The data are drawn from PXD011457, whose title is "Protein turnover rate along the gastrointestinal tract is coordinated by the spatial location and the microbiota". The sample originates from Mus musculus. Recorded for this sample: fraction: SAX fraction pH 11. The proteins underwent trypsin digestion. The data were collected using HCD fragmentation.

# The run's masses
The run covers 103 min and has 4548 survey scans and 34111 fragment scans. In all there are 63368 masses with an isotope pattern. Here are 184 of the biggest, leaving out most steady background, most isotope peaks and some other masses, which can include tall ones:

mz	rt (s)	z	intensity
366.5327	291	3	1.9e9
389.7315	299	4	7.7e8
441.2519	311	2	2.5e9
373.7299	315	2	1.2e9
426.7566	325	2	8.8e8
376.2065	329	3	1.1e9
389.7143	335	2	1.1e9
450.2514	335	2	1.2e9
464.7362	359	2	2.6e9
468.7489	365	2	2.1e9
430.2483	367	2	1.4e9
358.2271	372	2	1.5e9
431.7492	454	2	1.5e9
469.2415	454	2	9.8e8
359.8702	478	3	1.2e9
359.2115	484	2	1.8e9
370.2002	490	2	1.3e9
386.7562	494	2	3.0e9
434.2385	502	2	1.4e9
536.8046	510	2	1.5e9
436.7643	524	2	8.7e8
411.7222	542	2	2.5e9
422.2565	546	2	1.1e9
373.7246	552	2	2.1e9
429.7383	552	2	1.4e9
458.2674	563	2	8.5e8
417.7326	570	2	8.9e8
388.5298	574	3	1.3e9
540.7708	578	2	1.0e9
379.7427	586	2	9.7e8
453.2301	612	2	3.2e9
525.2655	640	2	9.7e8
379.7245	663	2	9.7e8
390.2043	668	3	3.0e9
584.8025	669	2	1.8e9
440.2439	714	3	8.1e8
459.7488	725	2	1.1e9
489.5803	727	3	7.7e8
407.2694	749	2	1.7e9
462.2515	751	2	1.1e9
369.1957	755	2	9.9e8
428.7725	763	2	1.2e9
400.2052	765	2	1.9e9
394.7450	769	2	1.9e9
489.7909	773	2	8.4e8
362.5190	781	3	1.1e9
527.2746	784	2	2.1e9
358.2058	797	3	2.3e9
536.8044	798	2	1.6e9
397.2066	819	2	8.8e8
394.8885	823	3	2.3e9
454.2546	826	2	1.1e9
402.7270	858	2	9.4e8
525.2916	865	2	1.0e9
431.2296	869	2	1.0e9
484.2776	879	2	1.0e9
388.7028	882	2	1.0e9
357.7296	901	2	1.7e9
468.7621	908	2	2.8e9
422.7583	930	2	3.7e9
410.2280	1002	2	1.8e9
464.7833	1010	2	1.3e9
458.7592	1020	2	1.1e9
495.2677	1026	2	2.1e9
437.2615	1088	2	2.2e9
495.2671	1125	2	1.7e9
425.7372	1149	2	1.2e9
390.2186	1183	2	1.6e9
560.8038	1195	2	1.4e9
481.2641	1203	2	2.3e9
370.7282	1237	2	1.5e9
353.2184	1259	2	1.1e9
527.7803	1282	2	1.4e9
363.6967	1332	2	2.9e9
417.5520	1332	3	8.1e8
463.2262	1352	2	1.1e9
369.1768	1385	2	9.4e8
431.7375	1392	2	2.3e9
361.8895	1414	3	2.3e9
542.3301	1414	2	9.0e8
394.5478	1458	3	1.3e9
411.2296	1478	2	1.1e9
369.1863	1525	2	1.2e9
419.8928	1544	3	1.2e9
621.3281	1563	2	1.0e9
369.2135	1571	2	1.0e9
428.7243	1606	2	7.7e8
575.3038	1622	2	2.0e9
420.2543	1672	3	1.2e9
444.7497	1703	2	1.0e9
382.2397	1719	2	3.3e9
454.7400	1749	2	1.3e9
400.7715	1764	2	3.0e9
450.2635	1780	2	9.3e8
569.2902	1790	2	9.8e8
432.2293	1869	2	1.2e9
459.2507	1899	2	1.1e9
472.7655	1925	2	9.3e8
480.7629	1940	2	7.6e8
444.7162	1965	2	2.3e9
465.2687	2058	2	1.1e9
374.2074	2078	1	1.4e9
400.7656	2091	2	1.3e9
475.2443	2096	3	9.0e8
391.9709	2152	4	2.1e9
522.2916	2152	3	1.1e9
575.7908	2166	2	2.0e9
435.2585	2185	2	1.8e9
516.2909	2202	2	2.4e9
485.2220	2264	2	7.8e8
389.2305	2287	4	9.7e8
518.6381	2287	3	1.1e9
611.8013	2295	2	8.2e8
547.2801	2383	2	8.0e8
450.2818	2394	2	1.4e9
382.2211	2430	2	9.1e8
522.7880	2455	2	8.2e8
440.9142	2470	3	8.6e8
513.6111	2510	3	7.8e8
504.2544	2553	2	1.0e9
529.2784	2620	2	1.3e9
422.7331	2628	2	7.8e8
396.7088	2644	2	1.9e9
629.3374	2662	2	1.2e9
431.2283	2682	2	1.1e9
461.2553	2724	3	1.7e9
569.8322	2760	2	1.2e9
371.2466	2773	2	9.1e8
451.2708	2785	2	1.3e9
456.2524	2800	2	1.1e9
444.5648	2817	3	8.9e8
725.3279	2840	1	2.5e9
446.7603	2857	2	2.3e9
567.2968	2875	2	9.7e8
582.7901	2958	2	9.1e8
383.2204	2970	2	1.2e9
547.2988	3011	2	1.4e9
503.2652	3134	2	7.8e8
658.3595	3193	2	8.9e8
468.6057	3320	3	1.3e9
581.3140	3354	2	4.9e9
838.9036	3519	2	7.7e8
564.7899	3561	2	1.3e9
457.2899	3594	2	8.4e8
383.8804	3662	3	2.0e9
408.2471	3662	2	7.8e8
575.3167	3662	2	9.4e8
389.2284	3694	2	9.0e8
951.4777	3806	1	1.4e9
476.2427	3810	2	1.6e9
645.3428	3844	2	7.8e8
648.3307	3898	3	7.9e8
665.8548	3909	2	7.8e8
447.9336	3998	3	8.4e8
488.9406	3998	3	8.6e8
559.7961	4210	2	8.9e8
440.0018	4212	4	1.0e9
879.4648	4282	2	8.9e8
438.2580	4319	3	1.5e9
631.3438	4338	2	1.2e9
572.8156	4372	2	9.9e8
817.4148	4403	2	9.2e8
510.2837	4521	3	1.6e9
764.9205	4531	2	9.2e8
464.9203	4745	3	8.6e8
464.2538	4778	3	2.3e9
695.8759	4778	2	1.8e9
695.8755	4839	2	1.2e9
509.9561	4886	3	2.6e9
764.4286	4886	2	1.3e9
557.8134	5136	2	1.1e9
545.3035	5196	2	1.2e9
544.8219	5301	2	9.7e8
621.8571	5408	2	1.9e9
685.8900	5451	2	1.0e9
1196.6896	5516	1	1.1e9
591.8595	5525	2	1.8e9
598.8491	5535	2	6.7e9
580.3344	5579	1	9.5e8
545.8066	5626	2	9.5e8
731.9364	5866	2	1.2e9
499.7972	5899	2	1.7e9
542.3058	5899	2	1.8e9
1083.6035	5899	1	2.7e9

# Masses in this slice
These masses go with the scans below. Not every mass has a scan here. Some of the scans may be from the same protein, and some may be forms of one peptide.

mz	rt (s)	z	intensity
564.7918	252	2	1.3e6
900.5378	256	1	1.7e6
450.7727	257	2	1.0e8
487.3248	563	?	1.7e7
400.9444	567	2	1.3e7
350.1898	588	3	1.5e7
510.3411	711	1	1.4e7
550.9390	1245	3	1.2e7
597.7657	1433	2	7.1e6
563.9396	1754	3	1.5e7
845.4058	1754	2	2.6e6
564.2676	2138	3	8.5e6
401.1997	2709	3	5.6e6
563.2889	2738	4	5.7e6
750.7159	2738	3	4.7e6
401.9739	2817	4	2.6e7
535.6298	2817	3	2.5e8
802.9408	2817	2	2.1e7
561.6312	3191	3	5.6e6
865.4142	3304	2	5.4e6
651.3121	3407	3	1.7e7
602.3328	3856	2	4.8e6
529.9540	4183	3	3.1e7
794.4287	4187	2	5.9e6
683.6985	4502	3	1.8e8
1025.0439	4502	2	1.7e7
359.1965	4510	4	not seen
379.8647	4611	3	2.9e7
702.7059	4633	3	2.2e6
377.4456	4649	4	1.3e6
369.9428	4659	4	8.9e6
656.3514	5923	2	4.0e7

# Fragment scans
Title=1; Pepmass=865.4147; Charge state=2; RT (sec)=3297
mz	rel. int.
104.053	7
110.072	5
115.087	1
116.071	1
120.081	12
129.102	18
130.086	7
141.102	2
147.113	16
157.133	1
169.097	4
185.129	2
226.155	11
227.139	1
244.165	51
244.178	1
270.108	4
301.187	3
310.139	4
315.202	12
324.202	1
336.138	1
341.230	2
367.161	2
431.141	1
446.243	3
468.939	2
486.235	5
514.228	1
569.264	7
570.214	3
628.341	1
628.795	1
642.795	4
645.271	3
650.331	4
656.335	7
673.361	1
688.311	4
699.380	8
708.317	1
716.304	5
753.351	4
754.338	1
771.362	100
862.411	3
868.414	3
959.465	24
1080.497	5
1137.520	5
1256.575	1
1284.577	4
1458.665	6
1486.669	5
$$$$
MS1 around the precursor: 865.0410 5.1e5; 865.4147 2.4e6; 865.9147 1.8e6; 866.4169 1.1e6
Matched peaks: 104.053 [Imm-M], 120.081 [Imm-F], 129.102 [y1-H2O], 130.086 [y1-NH3], 141.102 [int(AP-CO)], 147.113 [y1], 157.133 [a2], 169.097 [int(AP)], 185.129 [b2], 226.155 [y2-H2O], 227.139 [y2-NH3], 244.165 [y2], 270.108 [int(PDG)], 310.139 [int(DPP)], 315.202 [y3], 324.202 [b3-NH3], 336.138 [int(GFM)], 341.230 [b3], 367.161 [int(PPDG)], 431.141 [int(EGED)], 446.243 [y4], 514.228 [int(PPDGF)], 569.264 [b11++], 628.341 [a6], 642.795 [b12++], 645.271 [int(PPDGFM)], 650.331 [y6], 656.335 [b6], 708.317 [b13++], 753.351 [b7-H2O], 754.338 [b7-NH3], 771.362 [b7], 862.411 [y8], 868.414 [b8], 959.465 [y9], 1080.497 [b10], 1137.520 [b11], 1284.577 [b12], 1458.665 [a14], 1486.669 [b14]
Assignment: LAREGEDPPDGFMAPK
Match confidence: 0.99

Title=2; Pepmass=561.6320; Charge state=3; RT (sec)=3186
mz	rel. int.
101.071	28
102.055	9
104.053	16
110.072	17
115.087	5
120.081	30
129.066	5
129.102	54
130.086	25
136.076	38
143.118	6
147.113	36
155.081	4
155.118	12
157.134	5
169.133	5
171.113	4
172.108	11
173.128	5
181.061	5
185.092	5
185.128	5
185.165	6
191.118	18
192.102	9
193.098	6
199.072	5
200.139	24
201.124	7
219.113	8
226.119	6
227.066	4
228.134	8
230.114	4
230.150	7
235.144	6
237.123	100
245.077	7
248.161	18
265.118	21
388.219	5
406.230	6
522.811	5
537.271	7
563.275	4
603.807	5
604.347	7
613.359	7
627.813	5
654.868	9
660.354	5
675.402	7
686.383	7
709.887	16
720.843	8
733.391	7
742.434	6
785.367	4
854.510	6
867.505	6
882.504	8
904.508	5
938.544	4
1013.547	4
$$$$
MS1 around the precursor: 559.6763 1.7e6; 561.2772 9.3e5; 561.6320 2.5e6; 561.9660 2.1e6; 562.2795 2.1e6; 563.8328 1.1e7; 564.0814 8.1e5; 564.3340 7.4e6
Matched peaks: 102.055 [Imm-E], 104.053 [Imm-M], 129.102 [y1-H2O], 130.086 [y1-NH3], 136.076 [Imm-Y], 147.113 [y1], 173.128 [int(IS-CO)], 201.124 [int(IS)], 230.150 [y2-H2O], 237.123 [a2], 248.161 [y2], 265.118 [b2], 388.219 [y4-H2O], 406.230 [y4], 537.271 [y5], 603.807 [y11++], 660.354 [y12++], 709.887 [y13++], 733.391 [y7]
Assignment: TYVISRTEPVMGTTK
Match confidence: 0.99

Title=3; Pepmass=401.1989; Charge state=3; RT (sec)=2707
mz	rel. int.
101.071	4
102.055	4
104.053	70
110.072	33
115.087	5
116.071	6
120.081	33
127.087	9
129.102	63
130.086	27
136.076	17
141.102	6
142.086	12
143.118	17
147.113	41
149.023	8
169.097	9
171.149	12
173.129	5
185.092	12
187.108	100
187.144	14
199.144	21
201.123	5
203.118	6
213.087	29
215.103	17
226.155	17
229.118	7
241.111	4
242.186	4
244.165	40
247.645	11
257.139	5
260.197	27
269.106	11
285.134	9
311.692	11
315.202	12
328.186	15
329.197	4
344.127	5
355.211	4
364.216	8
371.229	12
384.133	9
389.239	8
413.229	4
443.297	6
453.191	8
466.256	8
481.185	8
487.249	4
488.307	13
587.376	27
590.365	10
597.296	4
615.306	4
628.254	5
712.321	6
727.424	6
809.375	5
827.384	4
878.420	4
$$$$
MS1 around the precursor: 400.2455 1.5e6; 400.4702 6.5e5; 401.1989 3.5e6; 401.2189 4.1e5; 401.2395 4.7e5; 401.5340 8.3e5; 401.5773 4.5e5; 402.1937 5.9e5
Matched peaks: 104.053 [Imm-M], 110.072 [Imm-H], 120.081 [Imm-F], 129.102 [y1-H2O], 130.086 [y1-NH3], 147.113 [y1], 226.155 [y2-H2O], 244.165 [y2], 315.202 [y3], 344.127 [b3], 364.216 [y6++], 384.133 [int(DMH)], 413.229 [int(HFK)], 443.297 [y4], 481.185 [int(PDMH)], 487.249 [y8++], 590.365 [y5], 628.254 [int(PDMHF)], 727.424 [y6]
Assignment: MPDMHFKAPK
Match confidence: 0.99

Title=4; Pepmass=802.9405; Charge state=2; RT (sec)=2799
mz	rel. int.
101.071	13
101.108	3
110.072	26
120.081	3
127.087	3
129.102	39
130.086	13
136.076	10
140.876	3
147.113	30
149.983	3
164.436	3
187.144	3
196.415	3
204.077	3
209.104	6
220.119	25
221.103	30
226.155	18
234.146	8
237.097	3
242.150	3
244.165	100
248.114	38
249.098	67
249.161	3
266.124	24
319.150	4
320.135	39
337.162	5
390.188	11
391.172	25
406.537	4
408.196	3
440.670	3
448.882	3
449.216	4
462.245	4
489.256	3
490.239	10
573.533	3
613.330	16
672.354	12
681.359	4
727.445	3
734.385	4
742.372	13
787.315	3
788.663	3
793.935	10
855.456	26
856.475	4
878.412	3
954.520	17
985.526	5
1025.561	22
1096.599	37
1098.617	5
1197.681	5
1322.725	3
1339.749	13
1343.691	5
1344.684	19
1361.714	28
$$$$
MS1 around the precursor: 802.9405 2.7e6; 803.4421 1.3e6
Matched peaks: 101.071 [a1], 101.108 [Imm-K], 110.072 [Imm-H], 129.102 [y1-H2O], 130.086 [y1-NH3], 147.113 [y1], 209.104 [int(HA)], 226.155 [y2-H2O], 242.150 [int(AAV)], 244.165 [y2], 248.114 [b2-H2O], 249.098 [b2-NH3], 266.124 [b2], 319.150 [b3-H2O], 320.135 [b3-NH3], 337.162 [b3], 390.188 [b4-H2O], 391.172 [b4-NH3], 408.196 [b4], 489.256 [b5-H2O], 490.239 [b5-NH3], 672.354 [b12-H2O++], 681.359 [b12++], 727.445 [y6], 793.935 [precursor-H2O++], 856.475 [y7], 985.526 [y8], 1098.617 [y9], 1197.681 [y10], 1322.725 [y12-NH3], 1339.749 [y12], 1343.691 [b12-H2O], 1344.684 [b12-NH3], 1361.714 [b12]
Assignment: QHAAVLEERVLDPK
Match confidence: 0.99

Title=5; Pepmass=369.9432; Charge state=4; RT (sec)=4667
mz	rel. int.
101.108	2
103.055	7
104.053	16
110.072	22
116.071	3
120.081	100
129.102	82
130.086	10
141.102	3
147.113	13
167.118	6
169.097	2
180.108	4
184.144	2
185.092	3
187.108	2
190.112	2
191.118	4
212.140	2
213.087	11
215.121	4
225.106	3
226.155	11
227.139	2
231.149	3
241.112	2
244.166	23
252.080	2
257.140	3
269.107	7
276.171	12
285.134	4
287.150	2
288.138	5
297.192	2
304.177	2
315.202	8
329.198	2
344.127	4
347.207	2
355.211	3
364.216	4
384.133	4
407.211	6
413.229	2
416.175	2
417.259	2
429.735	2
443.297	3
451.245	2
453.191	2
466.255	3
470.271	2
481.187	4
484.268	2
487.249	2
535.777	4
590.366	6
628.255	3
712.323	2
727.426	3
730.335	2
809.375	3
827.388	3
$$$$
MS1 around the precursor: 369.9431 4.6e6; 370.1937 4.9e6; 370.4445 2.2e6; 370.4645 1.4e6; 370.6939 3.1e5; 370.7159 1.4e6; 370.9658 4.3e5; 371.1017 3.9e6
Relative to scan 3, this peptide measures about 275.17 Da heavier. Shared peaks include scan 3's y1, y2, y3, y4, y5, y6, y6++ and y8++.
Matched peaks: 101.108 [Imm-K], 104.053 [Imm-M], 110.072 [Imm-H], 120.081 [Imm-F], 129.102 [y1-H2O], 130.086 [y1-NH3], 141.102 [int(AP-CO)], 147.113 [y1], 169.097 [int(AP)], 185.092 [int(PD-CO)], 213.087 [int(PD)], 226.155 [y2-H2O], 227.139 [y2-NH3], 241.112 [int(MH-CO)], 244.166 [y2], 257.140 [int(HF-CO)], 269.107 [int(MH)], 276.171 [b2], 285.134 [int(HF)], 297.192 [y3-H2O], 315.202 [y3], 344.127 [int(MPD)], 347.207 [int(FKA)], 364.216 [y6++], 384.133 [int(DMH)], 407.211 [b3], 413.229 [int(HFK)], 416.175 [int(MHF)], 429.735 [y7++], 443.297 [y4], 481.187 [int(PDMH)], 484.268 [int(HFKA)], 487.249 [y8++], 535.777 [y9++], 590.366 [y5], 628.255 [int(PDMHF)], 727.426 [y6]
Assignment: FKMPDMHFKAPK
Match confidence: 0.99

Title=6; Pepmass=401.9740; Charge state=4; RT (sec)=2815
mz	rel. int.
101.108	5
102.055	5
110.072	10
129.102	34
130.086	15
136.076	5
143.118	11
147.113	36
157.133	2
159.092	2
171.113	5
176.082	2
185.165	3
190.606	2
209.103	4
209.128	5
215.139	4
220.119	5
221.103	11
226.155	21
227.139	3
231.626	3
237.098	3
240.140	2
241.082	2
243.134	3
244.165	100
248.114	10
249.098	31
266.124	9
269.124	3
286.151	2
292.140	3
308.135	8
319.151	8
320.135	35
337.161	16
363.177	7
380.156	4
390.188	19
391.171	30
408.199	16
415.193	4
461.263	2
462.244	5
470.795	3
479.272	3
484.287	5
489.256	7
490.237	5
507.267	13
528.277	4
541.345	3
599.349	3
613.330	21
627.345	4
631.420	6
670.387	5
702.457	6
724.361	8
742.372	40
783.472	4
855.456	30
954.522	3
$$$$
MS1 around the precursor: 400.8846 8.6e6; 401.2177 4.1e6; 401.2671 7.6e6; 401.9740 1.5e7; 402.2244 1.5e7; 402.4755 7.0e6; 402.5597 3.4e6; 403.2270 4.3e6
The same neutral mass as scan 4, at another charge and at about the same time. The peaks in common include scan 4's b2, b3, b4, y1 and y2.
Matched peaks: 101.108 [Imm-K], 102.055 [Imm-E], 110.072 [Imm-H], 129.102 [y1-H2O], 130.086 [y1-NH3], 143.118 [int(AV-CO)], 147.113 [y1], 171.113 [int(AV)], 209.103 [int(HA)], 215.139 [int(LE-CO)], 226.155 [y2-H2O], 227.139 [y2-NH3], 243.134 [int(LE)], 244.165 [y2], 248.114 [b2-H2O], 249.098 [b2-NH3], 266.124 [b2], 286.151 [int(ER)], 319.151 [b3-H2O], 320.135 [b3-NH3], 337.161 [b3], 390.188 [b4-H2O], 391.171 [b4-NH3], 408.199 [b4], 415.193 [int(EER)], 479.272 [a5], 484.287 [int(RVLD)], 489.256 [b5-H2O], 490.237 [b5-NH3], 507.267 [b5], 528.277 [int(LEER)], 599.349 [y10++], 670.387 [y12++]
Assignment: QHAAVLEERVLDPK
Match confidence: 0.90

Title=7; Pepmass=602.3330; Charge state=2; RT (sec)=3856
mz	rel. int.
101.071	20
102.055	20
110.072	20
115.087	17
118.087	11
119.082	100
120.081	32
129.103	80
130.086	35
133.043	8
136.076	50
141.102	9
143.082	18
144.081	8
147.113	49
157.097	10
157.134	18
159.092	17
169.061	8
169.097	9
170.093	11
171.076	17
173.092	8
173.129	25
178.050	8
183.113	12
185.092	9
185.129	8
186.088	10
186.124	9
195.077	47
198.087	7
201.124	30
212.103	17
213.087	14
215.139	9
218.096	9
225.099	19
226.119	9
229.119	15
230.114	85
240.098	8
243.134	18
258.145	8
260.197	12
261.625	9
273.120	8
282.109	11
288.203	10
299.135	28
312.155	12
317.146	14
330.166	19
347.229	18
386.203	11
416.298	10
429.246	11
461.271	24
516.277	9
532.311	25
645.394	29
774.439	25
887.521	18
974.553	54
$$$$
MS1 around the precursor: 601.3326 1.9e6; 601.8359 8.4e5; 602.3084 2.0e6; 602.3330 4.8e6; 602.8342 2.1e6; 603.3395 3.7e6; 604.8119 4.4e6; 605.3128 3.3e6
Matched peaks: 101.071 [Imm-Q], 102.055 [Imm-E], 129.103 [y1-H2O], 130.086 [y1-NH3], 147.113 [y1], 212.103 [b2-H2O], 213.087 [b2-NH3], 230.114 [b2], 258.145 [y5-NH3++], 260.197 [y2], 273.120 [int(ANS)], 299.135 [b3-H2O], 312.155 [int(SLE-H2O)], 317.146 [b3], 330.166 [int(SLE)], 347.229 [y3], 386.203 [int(LANS)], 461.271 [y4], 532.311 [y5], 645.394 [y6], 774.439 [y7], 887.521 [y8], 974.553 [y9]
Assignment: TQSLELANSLK
Match confidence: 0.99

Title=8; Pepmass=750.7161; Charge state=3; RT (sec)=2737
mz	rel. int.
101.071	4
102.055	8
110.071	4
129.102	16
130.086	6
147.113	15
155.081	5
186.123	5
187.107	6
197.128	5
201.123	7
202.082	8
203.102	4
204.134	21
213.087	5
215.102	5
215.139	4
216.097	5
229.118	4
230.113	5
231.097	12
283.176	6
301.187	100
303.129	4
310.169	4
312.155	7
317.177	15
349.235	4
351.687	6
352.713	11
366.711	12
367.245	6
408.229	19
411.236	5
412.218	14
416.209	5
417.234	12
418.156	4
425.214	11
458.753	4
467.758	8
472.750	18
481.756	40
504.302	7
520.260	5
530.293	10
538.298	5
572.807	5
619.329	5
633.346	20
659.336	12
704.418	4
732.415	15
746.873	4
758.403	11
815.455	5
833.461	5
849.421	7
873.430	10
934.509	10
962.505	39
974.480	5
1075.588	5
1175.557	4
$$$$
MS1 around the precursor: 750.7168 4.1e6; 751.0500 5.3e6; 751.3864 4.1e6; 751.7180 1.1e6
Matched peaks: 101.071 [Imm-Q], 102.055 [Imm-E], 110.071 [Imm-H], 129.102 [y1-H2O], 130.086 [y1-NH3], 147.113 [y1], 155.081 [int(PG)], 186.123 [y2-H2O], 187.107 [y2-NH3], 201.123 [int(VT)], 202.082 [int(SN)], 203.102 [int(TE-CO)], 204.134 [y2], 213.087 [int(TE-H2O)], 215.102 [int(DV)], 216.097 [int(NT)], 229.118 [int(EV)], 230.113 [int(TQ)], 231.097 [int(TE)], 283.176 [y3-H2O], 301.187 [y3], 303.129 [int(SNT)], 317.177 [b5++], 349.235 [b3-H2O], 366.711 [b6++], 367.245 [b3], 408.229 [b7-H2O++], 411.236 [y4-H2O], 412.218 [y4-NH3], 417.234 [b7++], 418.156 [int(SNTD)], 472.750 [b8-H2O++], 481.756 [b8++], 504.302 [b4], 520.260 [int(PRHE)], 530.293 [y5], 538.298 [b9++], 572.807 [b10-H2O++], 619.329 [int(PRHEV)], 633.346 [b5], 659.336 [y6], 704.418 [a6], 732.415 [b6], 746.873 [b13++], 758.403 [y7], 815.455 [b7-H2O], 833.461 [b7], 873.430 [y8], 934.509 [a8], 962.505 [b8], 974.480 [y9], 1075.588 [b9], 1175.557 [y11]
Assignment: IPRHEVTEISNTDVETQPGK
Match confidence: 0.99

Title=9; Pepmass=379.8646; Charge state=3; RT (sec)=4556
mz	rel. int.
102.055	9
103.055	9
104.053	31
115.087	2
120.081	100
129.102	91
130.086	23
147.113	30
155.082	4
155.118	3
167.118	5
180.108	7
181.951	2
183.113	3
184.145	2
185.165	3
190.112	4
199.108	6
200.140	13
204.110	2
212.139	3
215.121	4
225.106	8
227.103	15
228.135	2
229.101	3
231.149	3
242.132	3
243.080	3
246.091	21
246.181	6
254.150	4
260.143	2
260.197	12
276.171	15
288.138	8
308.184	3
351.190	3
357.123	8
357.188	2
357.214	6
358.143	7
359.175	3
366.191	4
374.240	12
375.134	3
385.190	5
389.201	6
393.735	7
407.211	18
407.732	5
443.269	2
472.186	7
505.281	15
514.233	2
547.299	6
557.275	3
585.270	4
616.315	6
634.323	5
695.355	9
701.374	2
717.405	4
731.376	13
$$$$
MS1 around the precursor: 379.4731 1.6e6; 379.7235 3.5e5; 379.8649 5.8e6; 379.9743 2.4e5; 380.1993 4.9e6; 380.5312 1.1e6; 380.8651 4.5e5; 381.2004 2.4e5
Matched peaks: 102.055 [Imm-E], 104.053 [Imm-M], 120.081 [Imm-F], 129.102 [y1-H2O], 130.086 [y1-NH3], 147.113 [y1], 199.108 [int(PE-CO)], 200.140 [int(NI-CO)], 204.110 [b3++], 227.103 [int(PE)], 228.135 [int(NI)], 229.101 [int(MP)], 246.091 [int(MN)], 260.143 [int(KM)], 260.197 [y2], 276.171 [b2], 357.123 [int(EMN-H2O)], 357.188 [y6-H2O++], 357.214 [y3-NH3], 358.143 [int(MPE)], 359.175 [int(MNI)], 366.191 [y6++], 374.240 [y3], 375.134 [int(EMN)], 389.201 [b3-H2O], 407.211 [b3], 472.186 [int(PEMN)], 505.281 [y4], 585.270 [int(PEMNI)], 616.315 [y5-H2O], 634.323 [y5], 731.376 [y6]
Assignment: FKMPEMNIK
Match confidence: 0.99

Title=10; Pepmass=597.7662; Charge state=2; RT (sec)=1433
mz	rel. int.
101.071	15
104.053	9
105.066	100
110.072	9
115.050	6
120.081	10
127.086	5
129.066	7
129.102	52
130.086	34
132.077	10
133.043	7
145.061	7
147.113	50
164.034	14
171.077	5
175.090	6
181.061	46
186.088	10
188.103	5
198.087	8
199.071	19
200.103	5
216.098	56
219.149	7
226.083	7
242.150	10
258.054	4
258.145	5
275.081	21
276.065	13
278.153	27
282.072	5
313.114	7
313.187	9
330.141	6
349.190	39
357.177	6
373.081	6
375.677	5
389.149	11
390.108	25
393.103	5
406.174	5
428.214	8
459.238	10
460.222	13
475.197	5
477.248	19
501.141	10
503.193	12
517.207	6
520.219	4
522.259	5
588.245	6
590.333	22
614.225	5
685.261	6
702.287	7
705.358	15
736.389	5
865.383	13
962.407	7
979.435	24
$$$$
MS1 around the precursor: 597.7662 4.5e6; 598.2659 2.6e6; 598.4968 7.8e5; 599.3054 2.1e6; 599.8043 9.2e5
Matched peaks: 101.071 [Imm-Q], 104.053 [Imm-M], 129.102 [y1-H2O], 130.086 [y1-NH3], 133.043 [Imm-C(cam)], 147.113 [y1], 188.103 [a2], 198.087 [b2-H2O], 199.071 [b2-NH3], 200.103 [int(QA)], 216.098 [b2], 242.150 [int(LQ)], 275.081 [int(NC[Carbamidomethyl])], 276.065 [int(C[Carbamidomethyl]D)], 278.153 [y2], 313.114 [b3-NH3], 313.187 [int(LQA)], 330.141 [b3], 349.190 [y3], 357.177 [int(DLQ)], 389.149 [int(C[Carbamidomethyl]DL)], 390.108 [int(NC[Carbamidomethyl]D)], 428.214 [int(DLQA)], 459.238 [y4-H2O], 460.222 [y4-NH3], 477.248 [y4], 503.193 [int(NC[Carbamidomethyl]DL)], 517.207 [int(C[Carbamidomethyl]DLQ)], 590.333 [y5], 705.358 [y6], 865.383 [y7], 962.407 [y8-NH3], 979.435 [y8]
Assignment: SQNC[Carbamidomethyl]DLQAMK
Match confidence: 0.99

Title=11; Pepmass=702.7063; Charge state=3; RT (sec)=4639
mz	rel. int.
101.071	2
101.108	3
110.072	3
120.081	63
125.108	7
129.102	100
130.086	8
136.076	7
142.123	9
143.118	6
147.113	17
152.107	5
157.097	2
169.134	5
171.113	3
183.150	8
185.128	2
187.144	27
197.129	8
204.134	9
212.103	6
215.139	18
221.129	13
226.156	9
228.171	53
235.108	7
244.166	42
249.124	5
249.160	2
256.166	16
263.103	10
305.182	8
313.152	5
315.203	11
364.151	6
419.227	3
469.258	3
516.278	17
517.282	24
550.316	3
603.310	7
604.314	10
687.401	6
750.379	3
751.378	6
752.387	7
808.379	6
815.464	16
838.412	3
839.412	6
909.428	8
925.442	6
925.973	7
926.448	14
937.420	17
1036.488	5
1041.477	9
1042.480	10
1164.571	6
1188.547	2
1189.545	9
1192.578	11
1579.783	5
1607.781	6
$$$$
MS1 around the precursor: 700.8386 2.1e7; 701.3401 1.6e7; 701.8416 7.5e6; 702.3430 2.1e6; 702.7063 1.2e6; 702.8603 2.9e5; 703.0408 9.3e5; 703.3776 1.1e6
Matched peaks: 101.108 [Imm-K], 129.102 [a1], 130.086 [y1-NH3], 136.076 [Imm-Y], 147.113 [y1], 157.097 [b1], 185.128 [int(AL)], 226.156 [y2-H2O], 228.171 [a2], 244.166 [y2], 256.166 [b2], 315.203 [y3], 419.227 [b3], 687.401 [y7], 815.464 [y9], 925.973 [y18++], 1192.578 [b10], 1579.783 [a15], 1607.781 [b15]
Assignment: [Carbamidomethyl]-VVYLRC[Carbamidomethyl]TGGEVGATSALAPK
Match confidence: 0.85

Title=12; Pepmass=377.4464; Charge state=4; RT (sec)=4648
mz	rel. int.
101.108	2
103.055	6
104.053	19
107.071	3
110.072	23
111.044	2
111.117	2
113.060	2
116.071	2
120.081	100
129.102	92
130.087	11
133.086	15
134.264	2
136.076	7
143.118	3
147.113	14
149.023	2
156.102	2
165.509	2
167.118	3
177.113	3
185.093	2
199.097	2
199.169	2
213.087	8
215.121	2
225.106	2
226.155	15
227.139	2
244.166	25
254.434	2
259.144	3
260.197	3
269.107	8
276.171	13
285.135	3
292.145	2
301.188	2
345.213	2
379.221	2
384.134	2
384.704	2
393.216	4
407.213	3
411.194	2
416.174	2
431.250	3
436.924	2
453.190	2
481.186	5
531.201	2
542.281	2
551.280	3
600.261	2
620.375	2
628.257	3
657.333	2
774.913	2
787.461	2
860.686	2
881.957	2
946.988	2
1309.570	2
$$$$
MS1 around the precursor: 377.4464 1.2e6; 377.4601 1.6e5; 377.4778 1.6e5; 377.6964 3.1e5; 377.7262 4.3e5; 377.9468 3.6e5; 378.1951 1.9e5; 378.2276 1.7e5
Matched peaks: 101.108 [Imm-K], 104.053 [Imm-M], 110.072 [Imm-H], 120.081 [Imm-F], 129.102 [y1-H2O], 130.087 [y1-NH3], 147.113 [y1], 185.093 [int(PD-CO)], 213.087 [int(PD)], 226.155 [y2-H2O], 227.139 [y2-NH3], 244.166 [y2], 259.144 [b2-NH3], 269.107 [int(MH)], 276.171 [b2], 285.135 [int(HF)], 345.213 [y3], 379.221 [y6++], 384.134 [int(DMH)], 407.213 [b3], 416.174 [int(MHF)], 481.186 [int(PDMH)], 531.201 [int(DMHF)], 620.375 [y5], 628.257 [int(PDMHF)]
Assignment: FKMPDMHFKTPK
Match confidence: 0.95

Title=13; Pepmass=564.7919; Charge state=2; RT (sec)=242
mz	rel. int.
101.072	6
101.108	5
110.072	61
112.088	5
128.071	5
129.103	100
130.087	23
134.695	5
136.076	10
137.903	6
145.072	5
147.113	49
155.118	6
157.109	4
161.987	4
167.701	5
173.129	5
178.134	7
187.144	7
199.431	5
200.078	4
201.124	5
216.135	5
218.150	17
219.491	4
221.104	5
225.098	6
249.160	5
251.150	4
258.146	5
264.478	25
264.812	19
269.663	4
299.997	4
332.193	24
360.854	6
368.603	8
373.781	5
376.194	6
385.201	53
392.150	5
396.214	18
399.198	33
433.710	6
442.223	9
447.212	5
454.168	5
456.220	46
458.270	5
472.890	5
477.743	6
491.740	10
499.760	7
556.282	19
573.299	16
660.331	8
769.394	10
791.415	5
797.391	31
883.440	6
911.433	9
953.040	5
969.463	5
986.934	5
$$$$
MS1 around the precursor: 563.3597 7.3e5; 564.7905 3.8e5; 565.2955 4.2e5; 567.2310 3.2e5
Matched peaks: 101.108 [Imm-K], 110.072 [Imm-H], 112.088 [Imm-R-NH3], 129.103 [y1-H2O], 130.087 [y1-NH3], 147.113 [y1], 173.129 [a2], 201.124 [b2], 218.150 [y2], 225.098 [int(SH)], 332.193 [y3], 399.198 [b7++], 447.212 [b8-H2O++], 454.168 [int(DSHN)], 456.220 [b8++], 458.270 [b4], 491.740 [b9++], 556.282 [y5], 573.299 [b5], 660.331 [b6], 769.394 [a7], 797.391 [b7], 883.440 [a8], 911.433 [b8]
Assignment: LSTRDSHNAK
Match confidence: 0.99

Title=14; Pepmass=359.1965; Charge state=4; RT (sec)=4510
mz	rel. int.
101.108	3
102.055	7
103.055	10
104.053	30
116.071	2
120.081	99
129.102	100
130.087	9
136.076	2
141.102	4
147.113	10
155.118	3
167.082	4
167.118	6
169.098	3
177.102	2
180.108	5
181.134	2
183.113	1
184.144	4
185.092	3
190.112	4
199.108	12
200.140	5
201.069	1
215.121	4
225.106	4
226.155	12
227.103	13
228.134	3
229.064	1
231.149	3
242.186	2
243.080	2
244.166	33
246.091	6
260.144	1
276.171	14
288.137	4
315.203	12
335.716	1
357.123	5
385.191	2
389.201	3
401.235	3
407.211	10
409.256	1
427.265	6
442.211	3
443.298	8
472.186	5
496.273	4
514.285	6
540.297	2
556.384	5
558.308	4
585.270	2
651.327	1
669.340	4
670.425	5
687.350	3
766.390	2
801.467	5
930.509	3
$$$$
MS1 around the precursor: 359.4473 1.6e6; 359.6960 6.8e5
Compared with scan 9, this peptide measures about 296.18 Da heavier. Shared peaks include scan 9's b2, b3 and y1. Moved by the same mass, divided by the ion's charge: that scan's y2 to 556.384 (y5 here), y3 to 670.425 (y6 here), y4 to 801.467 (y7 here), y5 to 930.509 (y8 here), y6++ to 514.285 (y9++ here).
Matched peaks: 101.108 [Imm-K], 102.055 [Imm-E], 104.053 [Imm-M], 120.081 [Imm-F], 129.102 [y1-H2O], 130.087 [y1-NH3], 141.102 [int(AP-CO)], 147.113 [y1], 169.098 [int(AP)], 199.108 [int(PE-CO)], 200.140 [int(KA)], 226.155 [y2-H2O], 227.103 [int(PE)], 228.134 [int(NI)], 242.186 [int(IK)], 244.166 [y2], 246.091 [int(MN)], 260.144 [int(KM)], 276.171 [b2], 315.203 [y3], 335.716 [y6++], 389.201 [b3-H2O], 401.235 [y7++], 407.211 [b3], 427.265 [int(NIKA)], 443.298 [y4], 472.186 [int(PEMN)], 514.285 [y9++], 556.384 [y5], 585.270 [int(PEMNI)], 670.425 [y6], 801.467 [y7], 930.509 [y8]
Assignment: FKMPEMNIKAPK
Match confidence: 0.99

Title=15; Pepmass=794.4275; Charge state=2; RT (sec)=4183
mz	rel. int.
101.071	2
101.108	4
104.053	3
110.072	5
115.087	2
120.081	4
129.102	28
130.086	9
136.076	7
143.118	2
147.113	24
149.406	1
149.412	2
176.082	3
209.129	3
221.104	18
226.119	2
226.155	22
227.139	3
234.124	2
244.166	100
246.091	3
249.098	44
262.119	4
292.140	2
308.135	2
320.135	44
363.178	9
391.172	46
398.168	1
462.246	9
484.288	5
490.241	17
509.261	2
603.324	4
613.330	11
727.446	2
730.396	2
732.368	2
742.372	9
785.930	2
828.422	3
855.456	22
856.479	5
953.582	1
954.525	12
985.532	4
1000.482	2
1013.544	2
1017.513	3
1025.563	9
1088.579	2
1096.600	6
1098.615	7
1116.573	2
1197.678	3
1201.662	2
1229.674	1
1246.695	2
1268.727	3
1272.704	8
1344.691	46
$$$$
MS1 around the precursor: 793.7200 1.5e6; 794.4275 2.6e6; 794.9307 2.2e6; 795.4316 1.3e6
Relative to scan 4, the neutral mass is about 17.03 Da lighter. Recurring here: that scan's y1, y2, y6, y8, y9 and y10. Moved by the same mass: that scan's b2 to 249.098, b3 to 320.135, b4 to 391.172, b12 to 1344.691.
Matched peaks: 101.071 [Imm-Q], 101.108 [Imm-K], 110.072 [Imm-H], 129.102 [y1-H2O], 130.086 [y1-NH3], 147.113 [y1], 221.104 [a2], 226.155 [y2-H2O], 227.139 [y2-NH3], 244.166 [y2], 249.098 [b2], 292.140 [a3], 320.135 [b3], 363.178 [a4], 391.172 [b4], 462.246 [a5], 484.288 [int(RVLD)], 490.241 [b5], 509.261 [b9++], 603.324 [b6], 727.446 [y6], 730.396 [y13-NH3++], 732.368 [b7], 985.532 [y8], 1000.482 [b9-NH3], 1017.513 [b9], 1088.579 [a10], 1098.615 [y9], 1116.573 [b10], 1197.678 [y10], 1201.662 [a11], 1229.674 [b11], 1268.727 [y11], 1344.691 [b12]
Assignment: [Gln->pyro-Glu]-QHAAVLEERVLDPK
Match confidence: 0.99

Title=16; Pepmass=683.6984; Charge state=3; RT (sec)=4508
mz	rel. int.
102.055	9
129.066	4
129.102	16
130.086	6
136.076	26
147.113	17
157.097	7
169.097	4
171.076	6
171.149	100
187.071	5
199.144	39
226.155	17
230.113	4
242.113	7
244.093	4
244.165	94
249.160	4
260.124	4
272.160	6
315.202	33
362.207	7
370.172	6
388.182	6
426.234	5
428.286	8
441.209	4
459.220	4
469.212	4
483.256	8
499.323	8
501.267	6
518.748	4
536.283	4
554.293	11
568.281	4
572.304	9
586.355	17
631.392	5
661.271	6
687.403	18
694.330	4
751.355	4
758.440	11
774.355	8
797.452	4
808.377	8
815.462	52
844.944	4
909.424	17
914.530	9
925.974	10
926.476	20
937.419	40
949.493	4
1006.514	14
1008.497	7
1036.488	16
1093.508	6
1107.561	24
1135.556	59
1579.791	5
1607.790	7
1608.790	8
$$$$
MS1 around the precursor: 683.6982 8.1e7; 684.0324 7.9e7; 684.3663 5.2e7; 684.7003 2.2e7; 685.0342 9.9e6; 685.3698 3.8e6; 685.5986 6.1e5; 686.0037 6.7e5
Against scan 11, this peptide measures about 57.02 Da lighter. The peaks in common include scan 11's y1, y2, y3, y7, y9 and y18++. Moved by the same mass: that scan's b2 to 199.144, b3 to 362.207, b10 to 1135.556.
Matched peaks: 102.055 [Imm-E], 129.066 [int(GA)], 129.102 [y1-H2O], 130.086 [y1-NH3], 136.076 [Imm-Y], 147.113 [y1], 157.097 [int(VG)], 169.097 [int(AP)], 171.149 [a2], 187.071 [int(GE)], 199.144 [b2], 226.155 [y2-H2O], 230.113 [int(GAT)], 242.113 [int(ATS-H2O)], 244.093 [int(GGE)], 244.165 [y2], 260.124 [int(ATS)], 272.160 [int(SAL)], 315.202 [y3], 362.207 [b3], 428.286 [y4], 499.323 [y5], 568.281 [b10++], 586.355 [y6], 631.392 [b5], 687.403 [y7], 758.440 [y8], 797.452 [y9-H2O], 815.462 [y9], 914.530 [y10], 925.974 [y18++], 926.476 [y18++ iso1], 949.493 [b8], 1006.514 [b9], 1107.561 [a10], 1135.556 [b10]
Assignment: VVYLRC[Carbamidomethyl]TGGEVGATSALAPK
Match confidence: 0.99

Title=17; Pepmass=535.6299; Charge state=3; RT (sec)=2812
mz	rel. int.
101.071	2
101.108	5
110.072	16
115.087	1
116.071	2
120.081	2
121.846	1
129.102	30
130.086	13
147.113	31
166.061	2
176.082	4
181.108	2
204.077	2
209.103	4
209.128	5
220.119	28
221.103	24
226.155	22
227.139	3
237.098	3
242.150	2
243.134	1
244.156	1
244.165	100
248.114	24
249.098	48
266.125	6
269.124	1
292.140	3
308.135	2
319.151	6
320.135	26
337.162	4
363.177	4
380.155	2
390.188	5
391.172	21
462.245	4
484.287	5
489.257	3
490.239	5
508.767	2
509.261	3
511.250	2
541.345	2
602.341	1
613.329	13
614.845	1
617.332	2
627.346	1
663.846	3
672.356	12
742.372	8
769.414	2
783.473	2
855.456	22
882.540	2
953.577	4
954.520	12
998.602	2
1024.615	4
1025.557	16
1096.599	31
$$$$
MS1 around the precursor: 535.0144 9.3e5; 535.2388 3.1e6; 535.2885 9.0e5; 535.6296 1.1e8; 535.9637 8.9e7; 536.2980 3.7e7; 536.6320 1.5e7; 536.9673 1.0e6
The same neutral mass as scan 6, at another charge and at about the same time. Recurring here: that scan's b2, b3, y1 and y2.
Matched peaks: 101.071 [a1], 101.108 [Imm-K], 110.072 [Imm-H], 129.102 [y1-H2O], 130.086 [y1-NH3], 147.113 [y1], 181.108 [int(HA-CO)], 209.103 [int(HA)], 226.155 [y2-H2O], 227.139 [y2-NH3], 242.150 [int(AAV)], 243.134 [int(LE)], 244.165 [y2], 248.114 [b2-H2O], 249.098 [b2-NH3], 266.125 [b2], 319.151 [b3-H2O], 320.135 [b3-NH3], 337.162 [b3], 390.188 [b4-H2O], 391.172 [b4-NH3], 484.287 [int(RVLD)], 489.257 [b5-H2O], 490.239 [b5-NH3], 508.767 [b9-H2O++], 509.261 [b9-NH3++], 602.341 [b6-H2O], 614.845 [b11-H2O++], 672.356 [b12-H2O++]
Assignment: QHAAVLEERVLDPK
Match confidence: 0.90

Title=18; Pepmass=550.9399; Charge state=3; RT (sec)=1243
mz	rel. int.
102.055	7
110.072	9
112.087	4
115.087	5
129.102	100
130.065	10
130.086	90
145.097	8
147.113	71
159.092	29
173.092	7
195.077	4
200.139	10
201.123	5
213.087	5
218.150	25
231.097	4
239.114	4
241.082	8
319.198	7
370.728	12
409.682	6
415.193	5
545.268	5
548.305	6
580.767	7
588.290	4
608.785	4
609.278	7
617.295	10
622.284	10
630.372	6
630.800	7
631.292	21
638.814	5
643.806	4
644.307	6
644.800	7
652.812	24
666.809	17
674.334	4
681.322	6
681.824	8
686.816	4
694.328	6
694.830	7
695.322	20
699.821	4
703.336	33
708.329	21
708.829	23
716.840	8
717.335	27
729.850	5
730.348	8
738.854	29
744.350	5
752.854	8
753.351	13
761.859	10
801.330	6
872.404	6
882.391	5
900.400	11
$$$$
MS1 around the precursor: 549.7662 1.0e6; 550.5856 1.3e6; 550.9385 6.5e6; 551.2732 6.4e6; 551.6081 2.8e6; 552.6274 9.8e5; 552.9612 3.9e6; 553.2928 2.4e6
Matched peaks: 102.055 [a1], 112.087 [Imm-R-NH3], 129.102 [y1-H2O], 130.086 [y1-NH3], 145.097 [int(TA-CO)], 147.113 [y1], 159.092 [Imm-W], 173.092 [int(TA)], 200.139 [y2-H2O], 201.123 [y2-NH3], 218.150 [y2], 231.097 [a2], 241.082 [b2-H2O], 319.198 [y3], 409.682 [b6++], 415.193 [b3], 545.268 [precursor-NH3+++], 548.305 [y6], 580.767 [b9++], 622.284 [b10-H2O++], 631.292 [b10++], 666.809 [b11++], 708.329 [b12-H2O++], 708.829 [b12-H2O++ iso1], 717.335 [b12++], 752.854 [b13++], 753.351 [b13++ iso1], 801.330 [b6-NH3], 900.400 [b7-NH3]
Assignment: EERC[Carbamidomethyl]SRVWGTATAK
Match confidence: 0.99

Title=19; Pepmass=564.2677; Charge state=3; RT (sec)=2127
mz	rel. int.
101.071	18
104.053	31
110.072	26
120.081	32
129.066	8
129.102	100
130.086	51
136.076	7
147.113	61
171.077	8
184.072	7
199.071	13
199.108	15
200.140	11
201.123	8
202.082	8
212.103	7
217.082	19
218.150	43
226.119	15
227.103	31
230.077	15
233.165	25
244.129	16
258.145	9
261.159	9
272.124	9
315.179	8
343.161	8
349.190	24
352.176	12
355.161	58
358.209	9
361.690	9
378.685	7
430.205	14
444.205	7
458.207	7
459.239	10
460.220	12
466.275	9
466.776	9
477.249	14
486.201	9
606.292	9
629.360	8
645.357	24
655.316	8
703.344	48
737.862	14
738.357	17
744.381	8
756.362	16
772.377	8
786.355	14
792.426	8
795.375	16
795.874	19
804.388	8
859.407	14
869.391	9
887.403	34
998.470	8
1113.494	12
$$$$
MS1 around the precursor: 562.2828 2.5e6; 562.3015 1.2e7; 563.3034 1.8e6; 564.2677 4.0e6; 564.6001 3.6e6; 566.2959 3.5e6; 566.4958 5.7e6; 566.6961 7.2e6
Matched peaks: 101.071 [Imm-Q], 104.053 [Imm-M], 129.102 [y1-H2O], 130.086 [y1-NH3], 147.113 [y1], 199.071 [b2-H2O], 199.108 [int(TP)], 200.140 [y2-H2O], 201.123 [y2-NH3], 217.082 [b2], 218.150 [y2], 226.119 [int(PQ)], 227.103 [int(PE)], 315.179 [int(GTR)], 349.190 [y3], 352.176 [y6++], 355.161 [int(PEQ)], 378.685 [b7++], 430.205 [int(N[Deamidated]GTR)], 444.205 [b8++], 458.207 [int(PQMT)], 459.239 [y4-H2O], 460.220 [y4-NH3], 477.249 [y4], 486.201 [int(PEQM)], 606.292 [y5], 703.344 [y6], 737.862 [y13++], 738.357 [b7-H2O], 756.362 [b7], 795.375 [y14++], 795.874 [y14++ iso1], 804.388 [y7], 859.407 [a8], 869.391 [b8-H2O], 887.403 [b8]
Assignment: TN[Deamidated]GTRPQMTPEQMAK
Match confidence: 0.90

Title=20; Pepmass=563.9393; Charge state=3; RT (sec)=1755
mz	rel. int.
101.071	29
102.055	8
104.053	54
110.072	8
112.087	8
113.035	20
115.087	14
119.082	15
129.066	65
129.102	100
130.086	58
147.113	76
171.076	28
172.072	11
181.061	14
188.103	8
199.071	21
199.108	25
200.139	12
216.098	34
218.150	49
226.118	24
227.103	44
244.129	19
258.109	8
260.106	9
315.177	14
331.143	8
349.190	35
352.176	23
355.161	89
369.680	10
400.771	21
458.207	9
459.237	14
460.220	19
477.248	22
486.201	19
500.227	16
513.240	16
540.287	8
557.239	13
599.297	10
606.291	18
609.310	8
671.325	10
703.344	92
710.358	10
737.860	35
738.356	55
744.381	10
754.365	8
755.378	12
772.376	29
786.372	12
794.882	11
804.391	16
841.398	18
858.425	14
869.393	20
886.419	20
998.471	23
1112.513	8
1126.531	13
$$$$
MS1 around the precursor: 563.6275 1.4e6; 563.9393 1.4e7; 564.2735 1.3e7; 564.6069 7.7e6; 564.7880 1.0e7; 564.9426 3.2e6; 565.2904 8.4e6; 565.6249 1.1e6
Against scan 19, the neutral mass is about 0.99 Da lighter. Shared peaks include that scan's y2, y3, y4, y5, y6, y6++, y7 and y13++. Shifted by that mass, divided by the ion's charge: that scan's b2 to 216.098, b7 to 755.378, b8 to 886.419, y14++ to 794.882.
Matched peaks: 101.071 [Imm-Q], 102.055 [Imm-E], 104.053 [Imm-M], 112.087 [Imm-R-NH3], 129.102 [y1-H2O], 130.086 [y1-NH3], 147.113 [y1], 172.072 [int(NG)], 188.103 [a2], 199.071 [b2-NH3], 199.108 [int(TP)], 200.139 [y2-H2O], 216.098 [b2], 218.150 [y2], 226.118 [int(PQ)], 227.103 [int(PE)], 258.109 [int(EQ)], 260.106 [int(QM)], 315.177 [int(GTR)], 331.143 [int(QMA)], 349.190 [y3], 352.176 [y6++], 355.161 [int(PEQ)], 369.680 [b7-NH3++], 458.207 [int(PQMT)], 459.237 [y4-H2O], 460.220 [y4-NH3], 477.248 [y4], 486.201 [int(PEQM)], 513.240 [b5-NH3], 557.239 [int(PEQMA)], 606.291 [y5], 609.310 [b6-H2O], 703.344 [y6], 737.860 [y13++], 738.356 [b7-NH3], 755.378 [b7], 794.882 [y14++], 804.391 [y7], 858.425 [a8], 869.393 [b8-NH3], 886.419 [b8]
Assignment: TNGTRPQMTPEQMAK
Match confidence: 0.99

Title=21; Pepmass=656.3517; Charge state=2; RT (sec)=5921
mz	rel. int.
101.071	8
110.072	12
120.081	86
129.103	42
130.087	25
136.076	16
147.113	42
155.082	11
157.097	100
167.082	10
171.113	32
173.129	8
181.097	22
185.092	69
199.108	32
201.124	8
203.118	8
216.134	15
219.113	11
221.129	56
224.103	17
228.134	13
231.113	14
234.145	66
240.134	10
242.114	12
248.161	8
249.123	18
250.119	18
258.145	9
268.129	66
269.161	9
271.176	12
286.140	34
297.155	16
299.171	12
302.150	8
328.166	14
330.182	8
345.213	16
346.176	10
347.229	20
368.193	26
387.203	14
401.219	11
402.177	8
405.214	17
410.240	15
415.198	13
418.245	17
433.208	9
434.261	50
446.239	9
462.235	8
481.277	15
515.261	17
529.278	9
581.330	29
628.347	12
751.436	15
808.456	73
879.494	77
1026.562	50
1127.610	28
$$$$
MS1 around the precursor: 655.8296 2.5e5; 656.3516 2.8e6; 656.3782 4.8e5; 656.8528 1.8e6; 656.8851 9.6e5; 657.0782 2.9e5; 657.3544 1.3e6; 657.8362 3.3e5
Matched peaks: 120.081 [Imm-F], 129.103 [y1-H2O], 130.087 [y1-NH3], 147.113 [y1], 157.097 [a2], 167.082 [b2-H2O], 171.113 [int(GL)], 173.129 [int(SI-CO)], 181.097 [int(PT-H2O)], 185.092 [b2], 199.108 [int(PT)], 201.124 [int(SI)], 216.134 [y2-H2O], 219.113 [int(FA)], 221.129 [int(TF-CO)], 228.134 [int(GGL)], 231.113 [int(TF-H2O)], 234.145 [y2], 249.123 [int(TF)], 258.145 [a3], 268.129 [b3-H2O], 286.140 [b3], 299.171 [int(AGGL)], 328.166 [int(PTF-H2O)], 346.176 [int(PTF)], 347.229 [y3], 405.214 [a4], 415.198 [b4-H2O], 433.208 [b4], 434.261 [y4], 581.330 [y5], 751.436 [y7], 808.456 [y8], 879.494 [y9], 1026.562 [y10], 1127.610 [y11]
Assignment: SPTFAGGLFSISK
Match confidence: 0.99

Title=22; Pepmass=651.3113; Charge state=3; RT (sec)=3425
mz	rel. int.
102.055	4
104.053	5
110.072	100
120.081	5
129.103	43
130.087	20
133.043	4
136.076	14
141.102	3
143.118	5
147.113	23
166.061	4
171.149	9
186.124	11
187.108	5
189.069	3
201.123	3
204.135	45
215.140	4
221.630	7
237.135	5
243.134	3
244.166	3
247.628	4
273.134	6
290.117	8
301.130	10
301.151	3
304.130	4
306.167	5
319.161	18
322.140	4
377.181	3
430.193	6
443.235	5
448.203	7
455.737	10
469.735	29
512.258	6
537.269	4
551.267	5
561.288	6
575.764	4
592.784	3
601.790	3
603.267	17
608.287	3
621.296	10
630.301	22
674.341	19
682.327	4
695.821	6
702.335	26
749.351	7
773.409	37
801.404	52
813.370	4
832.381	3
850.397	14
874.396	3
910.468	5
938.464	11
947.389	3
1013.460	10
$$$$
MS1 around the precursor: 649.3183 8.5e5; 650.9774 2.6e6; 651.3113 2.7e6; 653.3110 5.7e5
Matched peaks: no ion series assigned
Assignment: unidentified
Part of the spectrum fits: RGQTC[Carbamidomethyl]VVHYTGMLEDGK, charge 3, m/z 650.98; its peaks: 147.113 [y1], 204.135 [y2], 319.161 [y3], 443.235 [b4], 448.203 [y4], 561.288 [y5], 603.267 [b5], 702.335 [b6], 749.351 [y7], 801.404 [b7], 850.397 [y8], 938.464 [b8], 1013.460 [y9]

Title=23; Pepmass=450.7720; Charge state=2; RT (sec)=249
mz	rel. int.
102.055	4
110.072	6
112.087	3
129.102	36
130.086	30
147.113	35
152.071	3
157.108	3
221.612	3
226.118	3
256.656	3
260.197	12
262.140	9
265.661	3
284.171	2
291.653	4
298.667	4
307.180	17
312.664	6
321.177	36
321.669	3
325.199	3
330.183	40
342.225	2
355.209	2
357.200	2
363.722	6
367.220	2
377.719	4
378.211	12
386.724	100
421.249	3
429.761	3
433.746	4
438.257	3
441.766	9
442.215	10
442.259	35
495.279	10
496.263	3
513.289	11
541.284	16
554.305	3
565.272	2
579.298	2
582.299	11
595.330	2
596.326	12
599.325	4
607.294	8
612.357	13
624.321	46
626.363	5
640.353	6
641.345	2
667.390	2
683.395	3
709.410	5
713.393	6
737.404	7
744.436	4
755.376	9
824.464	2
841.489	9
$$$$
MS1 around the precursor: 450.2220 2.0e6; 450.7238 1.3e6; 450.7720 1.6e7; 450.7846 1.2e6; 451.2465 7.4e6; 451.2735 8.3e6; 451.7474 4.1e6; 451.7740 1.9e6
Matched peaks: 102.055 [Imm-E], 112.087 [Imm-R-NH3], 129.102 [y1-H2O], 130.086 [y1-NH3], 147.113 [y1], 256.656 [b5++], 260.197 [y2], 312.664 [b6-NH3++], 321.177 [b6++], 367.220 [b3-NH3], 377.719 [b7++], 438.257 [b4-NH3], 441.766 [precursor-H2O++], 442.259 [precursor-NH3++], 495.279 [b5-NH3], 624.321 [b6-NH3], 641.345 [b6], 737.404 [b7-NH3], 744.436 [y7]
Assignment: RARAGEIK
Match confidence: 0.99
Another precursor seems to contribute: RNNGVVDK, charge 2, m/z 451.25; its peaks: 262.140 [y2], 442.215 [b4], 541.284 [b5], 640.353 [b6], 755.376 [b7]

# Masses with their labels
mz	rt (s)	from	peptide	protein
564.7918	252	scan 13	LSTRDSHNAK	Rbbp6
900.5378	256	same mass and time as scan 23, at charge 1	RARAGEIK	Papss2
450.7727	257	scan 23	RARAGEIK	Papss2
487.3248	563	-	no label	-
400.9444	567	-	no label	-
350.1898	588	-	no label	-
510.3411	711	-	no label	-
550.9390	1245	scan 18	EERC[Carbamidomethyl]SRVWGTATAK	Papss2
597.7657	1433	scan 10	SQNC[Carbamidomethyl]DLQAMK	Sh2d4a
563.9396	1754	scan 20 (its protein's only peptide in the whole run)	TNGTRPQMTPEQMAK	Myo6 (rests on one peptide)
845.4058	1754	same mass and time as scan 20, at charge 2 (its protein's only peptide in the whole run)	TNGTRPQMTPEQMAK	Myo6 (rests on one peptide)
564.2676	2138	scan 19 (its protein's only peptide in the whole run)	TN[Deamidated]GTRPQMTPEQMAK	Myo6 (rests on one peptide)
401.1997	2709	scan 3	MPDMHFKAPK	Ahnak
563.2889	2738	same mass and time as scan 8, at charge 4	IPRHEVTEISNTDVETQPGK	Ahnak
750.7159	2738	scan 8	IPRHEVTEISNTDVETQPGK	Ahnak
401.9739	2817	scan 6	QHAAVLEERVLDPK	Papss2
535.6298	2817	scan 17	QHAAVLEERVLDPK	Papss2
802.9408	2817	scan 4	QHAAVLEERVLDPK	Papss2
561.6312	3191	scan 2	TYVISRTEPVMGTTK	Rbbp6
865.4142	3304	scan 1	LAREGEDPPDGFMAPK	Papss2
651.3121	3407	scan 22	no label	-
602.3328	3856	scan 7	TQSLELANSLK	Sh2d4a
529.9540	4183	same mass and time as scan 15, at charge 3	[Gln->pyro-Glu]-QHAAVLEERVLDPK	Papss2
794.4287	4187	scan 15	[Gln->pyro-Glu]-QHAAVLEERVLDPK	Papss2
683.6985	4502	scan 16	VVYLRC[Carbamidomethyl]TGGEVGATSALAPK	Rpl12
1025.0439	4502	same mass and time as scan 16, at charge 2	VVYLRC[Carbamidomethyl]TGGEVGATSALAPK	Rpl12
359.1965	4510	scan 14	FKMPEMNIKAPK	Ahnak
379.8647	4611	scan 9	FKMPEMNIK	Ahnak
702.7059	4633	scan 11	[Carbamidomethyl]-VVYLRC[Carbamidomethyl]TGGEVGATSALAPK	Rpl12
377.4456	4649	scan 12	FKMPDMHFKTPK	Ahnak
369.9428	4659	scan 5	FKMPDMHFKAPK	Ahnak
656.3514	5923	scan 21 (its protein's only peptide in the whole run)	SPTFAGGLFSISK	Galnt6 (rests on one peptide)

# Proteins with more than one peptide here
- Scans 1, 4, 6, 15, 17, 18 and 23: 4 peptides of Bifunctional 3'-phosphoadenosine 5'-phosphosulfate synthase 2 (Papss2, O88428). These scans cover residues 167-174, 345-358, 467-480 and 590-605 of its 621 residues.
- Scans 2 and 13: 2 peptides of E3 ubiquitin-protein ligase RBBP6 (Rbbp6, P97868). These scans cover residues 86-100 and 903-912 of its 1790 residues.
- Scans 3, 5, 8, 9, 12 and 14: 6 peptides of AHNAK nucleoprotein (Ahnak, E9Q616). These scans cover residues 185-204, 1182-1193, 1308-1319 and 1753-1764 of its 5656 residues.
- Scans 7 and 10: 2 peptides of SH2 domain-containing protein 4A (Sh2d4a, Q9D7V1). These scans cover residues 115-125 and 128-137 of its 421 residues.